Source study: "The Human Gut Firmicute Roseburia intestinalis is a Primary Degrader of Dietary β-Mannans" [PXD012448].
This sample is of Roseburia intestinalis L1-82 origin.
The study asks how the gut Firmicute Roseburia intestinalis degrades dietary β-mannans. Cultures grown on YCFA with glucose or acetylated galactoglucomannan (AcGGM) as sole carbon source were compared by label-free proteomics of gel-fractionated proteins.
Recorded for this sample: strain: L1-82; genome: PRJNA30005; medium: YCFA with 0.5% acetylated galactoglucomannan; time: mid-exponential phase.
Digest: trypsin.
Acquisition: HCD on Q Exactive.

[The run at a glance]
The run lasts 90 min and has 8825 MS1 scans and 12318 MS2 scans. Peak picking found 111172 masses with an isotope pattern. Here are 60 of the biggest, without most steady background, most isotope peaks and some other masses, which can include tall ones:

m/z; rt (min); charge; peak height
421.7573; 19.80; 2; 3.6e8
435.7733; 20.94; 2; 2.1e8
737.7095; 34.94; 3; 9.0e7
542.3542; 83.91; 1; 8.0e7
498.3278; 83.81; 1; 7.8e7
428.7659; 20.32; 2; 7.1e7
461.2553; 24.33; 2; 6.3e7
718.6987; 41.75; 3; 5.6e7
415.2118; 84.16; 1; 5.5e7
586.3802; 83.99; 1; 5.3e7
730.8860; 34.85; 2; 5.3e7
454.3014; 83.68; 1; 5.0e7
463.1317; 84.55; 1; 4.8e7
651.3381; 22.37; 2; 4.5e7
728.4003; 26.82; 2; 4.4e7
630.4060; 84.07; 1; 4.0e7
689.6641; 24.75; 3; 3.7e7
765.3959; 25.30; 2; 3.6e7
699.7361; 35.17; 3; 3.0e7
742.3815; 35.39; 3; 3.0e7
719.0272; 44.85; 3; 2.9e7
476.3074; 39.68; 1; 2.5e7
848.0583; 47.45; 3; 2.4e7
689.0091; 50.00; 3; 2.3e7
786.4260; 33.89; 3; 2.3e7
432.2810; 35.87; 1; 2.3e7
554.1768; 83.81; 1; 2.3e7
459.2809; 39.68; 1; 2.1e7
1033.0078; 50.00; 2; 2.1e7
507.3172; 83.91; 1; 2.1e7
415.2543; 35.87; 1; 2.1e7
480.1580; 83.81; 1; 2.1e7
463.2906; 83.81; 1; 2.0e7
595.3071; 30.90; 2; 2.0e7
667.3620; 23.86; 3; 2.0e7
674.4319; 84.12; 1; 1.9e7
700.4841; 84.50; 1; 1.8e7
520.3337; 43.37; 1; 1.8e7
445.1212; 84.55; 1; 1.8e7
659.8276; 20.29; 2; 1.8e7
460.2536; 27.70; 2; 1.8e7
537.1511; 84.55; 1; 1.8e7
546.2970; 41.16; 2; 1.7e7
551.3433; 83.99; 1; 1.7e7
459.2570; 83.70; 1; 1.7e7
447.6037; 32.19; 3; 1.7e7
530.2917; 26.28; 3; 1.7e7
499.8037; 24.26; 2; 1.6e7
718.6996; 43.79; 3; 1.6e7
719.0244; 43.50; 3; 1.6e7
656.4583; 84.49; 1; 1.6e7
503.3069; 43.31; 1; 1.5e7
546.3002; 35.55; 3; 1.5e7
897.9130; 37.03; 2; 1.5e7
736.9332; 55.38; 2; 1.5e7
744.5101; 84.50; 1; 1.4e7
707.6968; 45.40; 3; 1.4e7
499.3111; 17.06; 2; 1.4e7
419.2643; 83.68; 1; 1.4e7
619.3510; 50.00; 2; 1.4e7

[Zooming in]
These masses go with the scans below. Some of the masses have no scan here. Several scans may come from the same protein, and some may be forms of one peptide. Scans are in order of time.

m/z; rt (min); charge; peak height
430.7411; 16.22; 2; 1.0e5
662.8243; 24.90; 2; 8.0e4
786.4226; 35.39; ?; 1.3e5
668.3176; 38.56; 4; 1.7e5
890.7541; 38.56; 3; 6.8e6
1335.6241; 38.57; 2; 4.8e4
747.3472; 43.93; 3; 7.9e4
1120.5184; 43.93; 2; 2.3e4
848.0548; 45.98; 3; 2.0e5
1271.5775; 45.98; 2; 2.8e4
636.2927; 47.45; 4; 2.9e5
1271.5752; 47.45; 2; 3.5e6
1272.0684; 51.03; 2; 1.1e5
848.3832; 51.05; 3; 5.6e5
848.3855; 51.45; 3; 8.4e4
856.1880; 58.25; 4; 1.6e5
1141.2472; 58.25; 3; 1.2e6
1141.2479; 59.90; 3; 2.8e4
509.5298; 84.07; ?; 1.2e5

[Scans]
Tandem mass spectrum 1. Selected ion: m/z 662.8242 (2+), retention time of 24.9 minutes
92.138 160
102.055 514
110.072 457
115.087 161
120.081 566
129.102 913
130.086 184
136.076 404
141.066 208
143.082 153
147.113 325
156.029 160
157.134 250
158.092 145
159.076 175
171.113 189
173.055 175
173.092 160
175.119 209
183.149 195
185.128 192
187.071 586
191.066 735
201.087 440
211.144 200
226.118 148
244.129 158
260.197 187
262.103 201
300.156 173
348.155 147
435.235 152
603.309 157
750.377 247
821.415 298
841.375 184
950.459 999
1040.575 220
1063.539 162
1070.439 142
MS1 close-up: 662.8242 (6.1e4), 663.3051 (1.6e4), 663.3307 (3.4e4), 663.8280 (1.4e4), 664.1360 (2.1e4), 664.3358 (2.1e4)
Peak assignments: [(102.055, "Imm-E"), (120.081, "Imm-F"), (173.055, "y2-18"), (191.066, "y2"), (262.103, "y3"), (300.156, "b3-17"), (348.155, "internal FAE"), (603.309, "b6"), (750.377, "b7"), (821.415, "b8"), (950.459, "b9"), (1063.539, "b10")]
Proposed peptide: KSTNTAFAELADG (0.99)
Source protein: Uncharacterized protein (RIL182_01434, C7GGY8)

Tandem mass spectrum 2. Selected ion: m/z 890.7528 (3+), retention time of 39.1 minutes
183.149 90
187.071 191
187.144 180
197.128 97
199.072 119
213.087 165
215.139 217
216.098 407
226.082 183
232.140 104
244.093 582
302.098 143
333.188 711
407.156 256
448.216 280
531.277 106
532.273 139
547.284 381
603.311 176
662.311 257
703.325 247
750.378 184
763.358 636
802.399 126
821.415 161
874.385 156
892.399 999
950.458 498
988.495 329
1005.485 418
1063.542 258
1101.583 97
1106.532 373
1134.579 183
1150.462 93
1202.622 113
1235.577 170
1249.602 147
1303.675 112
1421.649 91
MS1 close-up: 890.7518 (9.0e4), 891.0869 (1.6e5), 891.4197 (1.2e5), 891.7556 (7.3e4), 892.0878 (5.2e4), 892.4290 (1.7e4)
Against scan 1, this peptide measures about 1345.60 Da heavier. Shared peaks include scan 1's b6, b7, b8, b9 and b10.
Peak assignments: [(187.071, "internal AD"), (187.144, "internal TI-28"), (197.128, "internal TI-18"), (215.139, "internal TI"), (216.098, "y4-17^2"), (232.140, "y2"), (244.093, "internal ADG"), (302.098, "internal DGE"), (333.188, "y3"), (448.216, "y4"), (532.273, "b5"), (547.284, "y5"), (603.311, "b6"), (662.311, "y6"), (750.378, "b7"), (763.358, "y7"), (821.415, "b8"), (874.385, "y8-18"), (892.399, "y8"), (950.458, "b9"), (1005.485, "y9"), (1063.542, "b10"), (1106.532, "y10"), (1134.579, "b11"), (1235.577, "y11"), (1249.602, "b12"), (1421.649, "y13")]
Proposed peptide: KSTNTAFAELADGEETIETDVDTGR (0.99)
Source protein: Uncharacterized protein (RIL182_01434, C7GGY8)

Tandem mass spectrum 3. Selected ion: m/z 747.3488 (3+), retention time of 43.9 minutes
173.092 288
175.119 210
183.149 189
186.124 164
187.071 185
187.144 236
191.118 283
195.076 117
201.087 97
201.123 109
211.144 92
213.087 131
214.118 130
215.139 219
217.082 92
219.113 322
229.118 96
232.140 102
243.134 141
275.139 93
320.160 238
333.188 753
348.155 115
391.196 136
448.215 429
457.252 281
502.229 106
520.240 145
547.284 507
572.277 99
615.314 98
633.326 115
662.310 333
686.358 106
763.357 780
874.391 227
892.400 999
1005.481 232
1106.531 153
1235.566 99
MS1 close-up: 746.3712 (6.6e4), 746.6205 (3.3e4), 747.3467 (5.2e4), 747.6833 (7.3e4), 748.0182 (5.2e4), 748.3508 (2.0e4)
Against scan 2, this peptide measures about 430.21 Da lighter. The peaks in common include scan 2's y3, y4, y5, y6, y7, y8, y9 and y10. Moved by the same mass: that scan's b7 to 320.160 (b3 here), b8 to 391.196 (b4 here), b9 to 520.240 (b5 here), b10 to 633.326 (b6 here).
Peak assignments: [(173.092, "b2"), (175.119, "y1"), (187.071, "internal AD"), (187.144, "internal TI-28"), (191.118, "internal AF-28"), (201.087, "internal AE"), (215.139, "internal TI"), (217.082, "internal TD"), (219.113, "internal AF"), (232.140, "y2"), (243.134, "internal EL"), (320.160, "b3"), (333.188, "y3"), (348.155, "internal FAE"), (391.196, "b4"), (448.215, "y4"), (502.229, "b5-18"), (520.240, "b5"), (547.284, "y5"), (615.314, "b6-18"), (633.326, "b6"), (662.310, "y6"), (763.357, "y7"), (874.391, "y8-18"), (892.400, "y8"), (1005.481, "y9"), (1106.531, "y10")]
Proposed peptide: TAFAELADGEETIETDVDTGR (0.99)
Source protein: Uncharacterized protein (RIL182_01434, C7GGY8)

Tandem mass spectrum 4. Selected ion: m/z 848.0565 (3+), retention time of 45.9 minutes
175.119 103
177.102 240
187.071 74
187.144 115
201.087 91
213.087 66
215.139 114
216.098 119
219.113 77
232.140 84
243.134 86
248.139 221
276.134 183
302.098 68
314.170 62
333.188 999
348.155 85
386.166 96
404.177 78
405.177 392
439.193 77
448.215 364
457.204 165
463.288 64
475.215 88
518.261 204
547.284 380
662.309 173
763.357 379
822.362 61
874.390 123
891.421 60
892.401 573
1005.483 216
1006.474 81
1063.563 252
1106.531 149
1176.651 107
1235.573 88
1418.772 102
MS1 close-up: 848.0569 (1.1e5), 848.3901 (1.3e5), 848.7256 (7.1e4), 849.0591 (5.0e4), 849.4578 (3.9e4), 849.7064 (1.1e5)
Relative to scan 2, this peptide measures about 128.09 Da lighter. Recurring here: that scan's y4, y5, y6, y7, y8, y9, y10 and y11. Moved by the same mass: that scan's b5 to 404.177 (b4 here), b6 to 475.215 (b5 here), b9 to 822.362 (b8 here), b11 to 1006.474 (b10 here).
Peak assignments: [(175.119, "y1"), (187.071, "internal AD"), (187.144, "internal TI-28"), (201.087, "internal AE"), (215.139, "internal TI"), (216.098, "y4-17^2"), (219.113, "internal AF"), (232.140, "y2"), (243.134, "internal EL"), (302.098, "internal DGE"), (314.170, "internal AEL"), (333.188, "y3"), (348.155, "internal FAE"), (386.166, "b4-18"), (404.177, "b4"), (448.215, "y4"), (457.204, "b5-18"), (475.215, "b5"), (547.284, "y5"), (662.309, "y6"), (763.357, "y7"), (822.362, "b8"), (874.390, "y8-18"), (892.401, "y8"), (1005.483, "y9"), (1006.474, "b10"), (1106.531, "y10"), (1235.573, "y11")]
Proposed peptide: STNTAFAELADGEETIETDVDTGR (0.99)
Source protein: Uncharacterized protein (RIL182_01434, C7GGY8)

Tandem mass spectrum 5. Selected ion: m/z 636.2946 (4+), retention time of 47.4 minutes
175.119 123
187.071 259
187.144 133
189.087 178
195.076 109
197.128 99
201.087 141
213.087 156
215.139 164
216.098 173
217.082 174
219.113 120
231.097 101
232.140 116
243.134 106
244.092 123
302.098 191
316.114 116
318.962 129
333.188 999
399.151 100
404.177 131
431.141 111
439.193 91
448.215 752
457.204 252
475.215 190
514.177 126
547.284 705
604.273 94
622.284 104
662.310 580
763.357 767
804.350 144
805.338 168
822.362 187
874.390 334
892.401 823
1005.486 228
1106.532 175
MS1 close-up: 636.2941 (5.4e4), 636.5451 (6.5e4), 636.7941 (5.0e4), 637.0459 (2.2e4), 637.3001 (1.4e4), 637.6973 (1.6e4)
The same neutral mass as scan 4, at another charge. Recurring here: that scan's y3, y4, y5, y6, y7, y8, y9 and y10.
Peak assignments: [(175.119, "y1"), (187.071, "internal AD"), (187.144, "internal TI-28"), (189.087, "b2"), (197.128, "internal TI-18"), (201.087, "internal AE"), (213.087, "internal ET-18"), (215.139, "internal TI"), (216.098, "y4-17^2"), (217.082, "internal TD"), (219.113, "internal AF"), (231.097, "internal ET"), (232.140, "y2"), (243.134, "internal EL"), (244.092, "internal ADG"), (302.098, "internal DGE"), (316.114, "internal GEE"), (333.188, "y3"), (404.177, "b4"), (431.141, "internal DGEE"), (448.215, "y4"), (457.204, "b5-18"), (475.215, "b5"), (547.284, "y5"), (604.273, "b6-18"), (622.284, "b6"), (662.310, "y6"), (763.357, "y7"), (804.350, "y15^2"), (805.338, "b8-17"), (822.362, "b8"), (874.390, "y8-18"), (892.401, "y8"), (1005.486, "y9"), (1106.532, "y10")]
Proposed peptide: STNTAFAELADGEETIETDVDTGR (0.99)
Source protein: Uncharacterized protein (RIL182_01434, C7GGY8)

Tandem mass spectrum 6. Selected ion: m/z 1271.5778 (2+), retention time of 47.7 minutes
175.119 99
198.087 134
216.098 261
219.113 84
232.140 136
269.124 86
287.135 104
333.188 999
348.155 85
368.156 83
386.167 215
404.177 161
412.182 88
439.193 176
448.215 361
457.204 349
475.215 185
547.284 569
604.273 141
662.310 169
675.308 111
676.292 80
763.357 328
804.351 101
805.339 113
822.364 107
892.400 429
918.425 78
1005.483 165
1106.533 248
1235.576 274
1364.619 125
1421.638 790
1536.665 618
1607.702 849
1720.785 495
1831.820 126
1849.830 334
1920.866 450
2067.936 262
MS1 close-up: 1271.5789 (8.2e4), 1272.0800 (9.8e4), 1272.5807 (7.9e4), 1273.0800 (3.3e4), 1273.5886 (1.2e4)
The same neutral mass as scan 4, in a different charge state, but 2 min later. The peaks in common include scan 4's y4, y5, y6, y7, y8, y9, y10 and y11.
Peak assignments: [(175.119, "y1"), (198.087, "internal TN-18"), (216.098, "internal TN"), (219.113, "internal AF"), (232.140, "y2"), (269.124, "internal NTA-18"), (287.135, "internal NTA"), (333.188, "y3"), (348.155, "internal FAE"), (386.167, "b4-18"), (404.177, "b4"), (448.215, "y4"), (457.204, "b5-18"), (475.215, "b5"), (547.284, "y5"), (604.273, "b6-18"), (662.310, "y6"), (675.308, "b7-18"), (676.292, "b7-17"), (763.357, "y7"), (804.351, "y15^2"), (805.339, "b8-17"), (822.364, "b8"), (892.400, "y8"), (918.425, "b9-17"), (1005.483, "y9"), (1106.533, "y10"), (1235.576, "y11"), (1364.619, "y12"), (1421.638, "y13"), (1536.665, "y14"), (1607.702, "y15"), (1720.785, "y16"), (1831.820, "y17-18"), (1849.830, "y17"), (1920.866, "y18"), (2067.936, "y19")]
Proposed peptide: STNTAFAELADGEETIETDVDTGR (0.99)
Source protein: Uncharacterized protein (RIL182_01434, C7GGY8)

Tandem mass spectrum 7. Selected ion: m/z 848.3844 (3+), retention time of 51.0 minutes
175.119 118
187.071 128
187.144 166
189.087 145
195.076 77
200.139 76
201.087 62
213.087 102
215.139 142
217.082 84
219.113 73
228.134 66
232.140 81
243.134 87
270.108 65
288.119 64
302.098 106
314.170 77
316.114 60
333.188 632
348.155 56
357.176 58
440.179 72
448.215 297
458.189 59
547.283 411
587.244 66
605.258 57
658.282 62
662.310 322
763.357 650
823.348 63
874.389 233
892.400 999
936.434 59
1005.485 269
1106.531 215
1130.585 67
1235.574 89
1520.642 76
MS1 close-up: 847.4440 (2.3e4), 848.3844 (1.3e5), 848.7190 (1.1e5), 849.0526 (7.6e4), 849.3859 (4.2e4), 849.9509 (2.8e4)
Compared with scan 5, the neutral mass is about 0.98 Da heavier. Recurring here: scan 5's y3, y4, y5, y6, y7, y8, y9 and y10. Shifted by that mass: scan 5's b8 to 823.348.
Peak assignments: [(175.119, "y1"), (187.071, "internal AD"), (187.144, "internal TI-28"), (189.087, "b2"), (201.087, "internal AE"), (215.139, "internal TI"), (217.082, "internal TN[Deamidated]"), (219.113, "internal AF"), (232.140, "y2"), (243.134, "internal EL"), (270.108, "internal N[Deamidated]TA-18"), (288.119, "internal N[Deamidated]TA"), (302.098, "internal DGE"), (314.170, "internal AEL"), (316.114, "internal GEE"), (333.188, "y3"), (348.155, "internal FAE"), (357.176, "internal LADG"), (448.215, "y4"), (458.189, "b5-18"), (547.283, "y5"), (605.258, "b6-18"), (662.310, "y6"), (763.357, "y7"), (823.348, "b8"), (874.389, "y8-18"), (892.400, "y8"), (936.434, "b9"), (1005.485, "y9"), (1106.531, "y10"), (1235.574, "y11"), (1520.642, "b15-18")]
Proposed peptide: STN[Deamidated]TAFAELADGEETIETDVDTGR (0.95)
Source protein: Uncharacterized protein (RIL182_01434, C7GGY8)

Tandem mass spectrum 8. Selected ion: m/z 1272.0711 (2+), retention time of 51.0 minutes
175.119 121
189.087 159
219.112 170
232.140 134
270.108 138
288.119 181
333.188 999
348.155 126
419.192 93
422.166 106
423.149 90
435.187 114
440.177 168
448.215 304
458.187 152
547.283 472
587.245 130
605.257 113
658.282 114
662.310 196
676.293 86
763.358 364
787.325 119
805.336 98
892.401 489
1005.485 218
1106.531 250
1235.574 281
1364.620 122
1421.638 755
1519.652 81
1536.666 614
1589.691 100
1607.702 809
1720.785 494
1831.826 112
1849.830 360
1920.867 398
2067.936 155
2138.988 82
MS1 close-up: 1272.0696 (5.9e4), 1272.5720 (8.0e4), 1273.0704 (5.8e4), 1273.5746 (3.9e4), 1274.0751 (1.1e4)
Same neutral mass as scan 7, in a different charge state and at about the same time. Recurring here: that scan's y4, y5, y6, y7, y8, y9, y10 and y11.
Peak assignments: [(175.119, "y1"), (189.087, "b2"), (219.112, "internal AF"), (232.140, "y2"), (270.108, "internal N[Deamidated]TA-18"), (288.119, "internal N[Deamidated]TA"), (333.188, "y3"), (348.155, "internal FAE"), (419.192, "internal AFAE"), (435.187, "internal N[Deamidated]TAF"), (448.215, "y4"), (458.187, "b5-18"), (547.283, "y5"), (605.257, "b6-18"), (662.310, "y6"), (676.293, "b7-18"), (763.358, "y7"), (805.336, "b8-18"), (892.401, "y8"), (1005.485, "y9"), (1106.531, "y10"), (1235.574, "y11"), (1364.620, "y12"), (1421.638, "y13"), (1536.666, "y14"), (1589.691, "y15-18"), (1607.702, "y15"), (1720.785, "y16"), (1831.826, "y17-18"), (1849.830, "y17"), (1920.867, "y18"), (2067.936, "y19"), (2138.988, "y20")]
Proposed peptide: STN[Deamidated]TAFAELADGEETIETDVDTGR (0.95)
Source protein: Uncharacterized protein (RIL182_01434, C7GGY8)

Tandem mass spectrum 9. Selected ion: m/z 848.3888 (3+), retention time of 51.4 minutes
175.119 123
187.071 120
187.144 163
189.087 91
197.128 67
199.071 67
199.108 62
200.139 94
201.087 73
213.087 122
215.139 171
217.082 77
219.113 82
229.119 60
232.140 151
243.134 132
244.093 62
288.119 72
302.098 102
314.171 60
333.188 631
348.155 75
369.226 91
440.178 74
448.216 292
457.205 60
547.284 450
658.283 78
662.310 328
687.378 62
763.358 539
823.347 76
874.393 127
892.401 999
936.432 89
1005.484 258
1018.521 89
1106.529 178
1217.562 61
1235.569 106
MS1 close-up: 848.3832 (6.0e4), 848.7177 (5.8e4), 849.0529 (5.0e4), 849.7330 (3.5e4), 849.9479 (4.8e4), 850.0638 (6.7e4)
Peak assignments: [(175.119, "y1"), (187.071, "internal AD"), (187.144, "internal TI-28"), (189.087, "b2"), (197.128, "internal TI-18"), (199.071, "internal TD-18"), (201.087, "internal AE"), (215.139, "internal TI"), (217.082, "internal TD"), (219.113, "internal AF"), (232.140, "y2"), (243.134, "internal EL"), (244.093, "internal ADG"), (302.098, "internal DGE"), (314.171, "internal AEL"), (333.188, "y3"), (348.155, "internal FAE"), (448.216, "y4"), (457.205, "b5-18"), (547.284, "y5"), (662.310, "y6"), (763.358, "y7"), (874.393, "y8-18"), (892.401, "y8"), (1005.484, "y9"), (1106.529, "y10"), (1217.562, "y11-18"), (1235.569, "y11")]
Proposed peptide: STNTAFAELADGEETIETDVDTGR via the M+1 peak (0.45); else STN[Deamidated]TAFAELADGEETIETDVDTGR (0.20); else anything else (0.35)
Source protein: Uncharacterized protein (RIL182_01434, C7GGY8), if the peptide is right

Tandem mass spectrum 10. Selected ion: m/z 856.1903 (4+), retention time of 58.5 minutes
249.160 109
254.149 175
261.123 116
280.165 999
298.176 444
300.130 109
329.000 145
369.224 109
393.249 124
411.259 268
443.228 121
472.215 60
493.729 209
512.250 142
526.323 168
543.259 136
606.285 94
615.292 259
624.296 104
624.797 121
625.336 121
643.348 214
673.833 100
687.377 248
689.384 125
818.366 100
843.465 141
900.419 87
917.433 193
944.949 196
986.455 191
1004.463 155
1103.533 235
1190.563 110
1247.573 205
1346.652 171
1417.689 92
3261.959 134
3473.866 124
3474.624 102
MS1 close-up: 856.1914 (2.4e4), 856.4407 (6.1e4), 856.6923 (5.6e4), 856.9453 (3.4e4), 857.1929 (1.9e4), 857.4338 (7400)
Peak assignments: [(261.123, "internal YP"), (280.165, "internal PVT-18"), (298.176, "internal PVT"), (300.130, "internal ANN"), (411.259, "y4-18"), (493.729, "b11-18^2"), (526.323, "y5"), (543.259, "b12-18^2"), (615.292, "b14-18^2"), (624.296, "b14^2"), (624.797, "b14^2+i"), (673.833, "b15^2"), (689.384, "y6"), (818.366, "b9"), (917.433, "b10"), (944.949, "b21^2"), (986.455, "b11-18"), (1004.463, "b11"), (1103.533, "b12"), (1190.563, "b13"), (1247.573, "b14"), (1346.652, "b15"), (1417.689, "b16")]
Proposed peptide: TGNSGDKGTVSVSGVATANNALAGGGAFAISYPVTLP (0.90)
Source protein: Uncharacterized protein (RIL182_01434, C7GGY8)

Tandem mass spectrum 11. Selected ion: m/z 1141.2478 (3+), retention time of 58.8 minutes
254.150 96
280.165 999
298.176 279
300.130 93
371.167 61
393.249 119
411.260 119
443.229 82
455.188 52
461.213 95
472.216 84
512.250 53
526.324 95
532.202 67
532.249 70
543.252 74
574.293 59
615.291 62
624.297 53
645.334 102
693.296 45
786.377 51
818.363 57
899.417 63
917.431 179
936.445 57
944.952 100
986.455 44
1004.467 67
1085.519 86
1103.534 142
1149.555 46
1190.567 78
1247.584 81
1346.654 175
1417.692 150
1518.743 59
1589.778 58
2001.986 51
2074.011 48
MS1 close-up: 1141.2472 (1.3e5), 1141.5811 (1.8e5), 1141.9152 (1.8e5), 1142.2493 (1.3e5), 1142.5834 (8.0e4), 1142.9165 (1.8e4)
Same neutral mass as scan 10, in a different charge state and at about the same time. The peaks in common include scan 10's b12, b13, b14, b14^2, b15, b16, b21^2 and y5.
Peak assignments: [(280.165, "internal PVT-18"), (298.176, "internal PVT"), (300.130, "internal ANN"), (371.167, "internal ANNA"), (411.260, "y4-18"), (526.324, "y5"), (532.202, "b6"), (615.291, "b14-18^2"), (624.297, "b14^2"), (818.363, "b9"), (899.417, "b10-18"), (917.431, "b10"), (936.445, "b21-17^2"), (944.952, "b21^2"), (986.455, "b11-18"), (1004.467, "b11"), (1085.519, "b12-18"), (1103.534, "b12"), (1149.555, "b27-17^2"), (1190.567, "b13"), (1247.584, "b14"), (1346.654, "b15"), (1417.692, "b16"), (1518.743, "b17"), (1589.778, "b18"), (2001.986, "b22")]
Proposed peptide: TGNSGDKGTVSVSGVATANNALAGGGAFAISYPVTLP (0.90)
Source protein: Uncharacterized protein (RIL182_01434, C7GGY8)

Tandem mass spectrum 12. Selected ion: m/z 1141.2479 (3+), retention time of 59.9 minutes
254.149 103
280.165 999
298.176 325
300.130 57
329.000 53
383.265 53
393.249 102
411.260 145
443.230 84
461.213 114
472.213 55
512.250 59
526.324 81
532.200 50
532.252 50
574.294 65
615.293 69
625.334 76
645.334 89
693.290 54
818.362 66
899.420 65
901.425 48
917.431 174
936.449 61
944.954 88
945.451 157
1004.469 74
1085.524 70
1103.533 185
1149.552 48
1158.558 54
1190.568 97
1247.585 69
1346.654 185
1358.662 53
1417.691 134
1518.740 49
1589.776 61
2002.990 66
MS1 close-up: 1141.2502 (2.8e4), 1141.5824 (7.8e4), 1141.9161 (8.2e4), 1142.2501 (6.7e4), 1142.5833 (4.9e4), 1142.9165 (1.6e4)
The same precursor as scan 11. Recurring here: that scan's b13, b14, b15, b16, b17, b18, b21^2 and y5.
Peak assignments: [(280.165, "internal PVT-18"), (298.176, "internal PVT"), (300.130, "internal ANN"), (411.260, "y4-18"), (526.324, "y5"), (532.200, "b6"), (615.293, "b14-18^2"), (818.362, "b9"), (899.420, "b10-18"), (917.431, "b10"), (936.449, "b21-17^2"), (944.954, "b21^2"), (945.451, "b21^2+i"), (1004.469, "b11"), (1085.524, "b12-18"), (1103.533, "b12"), (1149.552, "b27-17^2"), (1190.568, "b13"), (1247.585, "b14"), (1346.654, "b15"), (1358.662, "b31-17^2"), (1417.691, "b16"), (1518.740, "b17"), (1589.776, "b18")]
Proposed peptide: TGNSGDKGTVSVSGVATANNALAGGGAFAISYPVTLP (0.90)
Source protein: Uncharacterized protein (RIL182_01434, C7GGY8)

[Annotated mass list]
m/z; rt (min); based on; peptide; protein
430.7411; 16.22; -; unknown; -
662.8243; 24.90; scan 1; KSTNTAFAELADG; Uncharacterized protein (C7GGY8)
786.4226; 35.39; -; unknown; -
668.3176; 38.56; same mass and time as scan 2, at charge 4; KSTNTAFAELADGEETIETDVDTGR; Uncharacterized protein (C7GGY8)
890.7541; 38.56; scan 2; KSTNTAFAELADGEETIETDVDTGR; Uncharacterized protein (C7GGY8)
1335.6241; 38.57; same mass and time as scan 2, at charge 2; KSTNTAFAELADGEETIETDVDTGR; Uncharacterized protein (C7GGY8)
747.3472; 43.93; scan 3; TAFAELADGEETIETDVDTGR; Uncharacterized protein (C7GGY8)
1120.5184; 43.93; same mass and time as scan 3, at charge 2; TAFAELADGEETIETDVDTGR; Uncharacterized protein (C7GGY8)
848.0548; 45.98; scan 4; STNTAFAELADGEETIETDVDTGR; Uncharacterized protein (C7GGY8)
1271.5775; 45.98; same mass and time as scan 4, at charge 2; STNTAFAELADGEETIETDVDTGR; Uncharacterized protein (C7GGY8)
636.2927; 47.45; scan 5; STNTAFAELADGEETIETDVDTGR; Uncharacterized protein (C7GGY8)
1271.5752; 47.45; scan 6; STNTAFAELADGEETIETDVDTGR; Uncharacterized protein (C7GGY8)
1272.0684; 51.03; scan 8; STN[Deamidated]TAFAELADGEETIETDVDTGR; Uncharacterized protein (C7GGY8)
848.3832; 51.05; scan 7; STN[Deamidated]TAFAELADGEETIETDVDTGR; Uncharacterized protein (C7GGY8)
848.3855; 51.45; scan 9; STNTAFAELADGEETIETDVDTGR via the M+1 peak (only a guess); Uncharacterized protein (C7GGY8), if the peptide is right
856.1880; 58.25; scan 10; TGNSGDKGTVSVSGVATANNALAGGGAFAISYPVTLP; Uncharacterized protein (C7GGY8)
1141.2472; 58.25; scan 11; TGNSGDKGTVSVSGVATANNALAGGGAFAISYPVTLP; Uncharacterized protein (C7GGY8)
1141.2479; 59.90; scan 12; TGNSGDKGTVSVSGVATANNALAGGGAFAISYPVTLP; Uncharacterized protein (C7GGY8)
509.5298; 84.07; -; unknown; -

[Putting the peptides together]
- Scans 1, 2, 3, 4, 5, 6, 7, 8, 10, 11 and 12: 5 peptides of Uncharacterized protein (RIL182_01434, C7GGY8). These scans cover residues 114-175 of its 175 residues. Scan 9 may belong here too.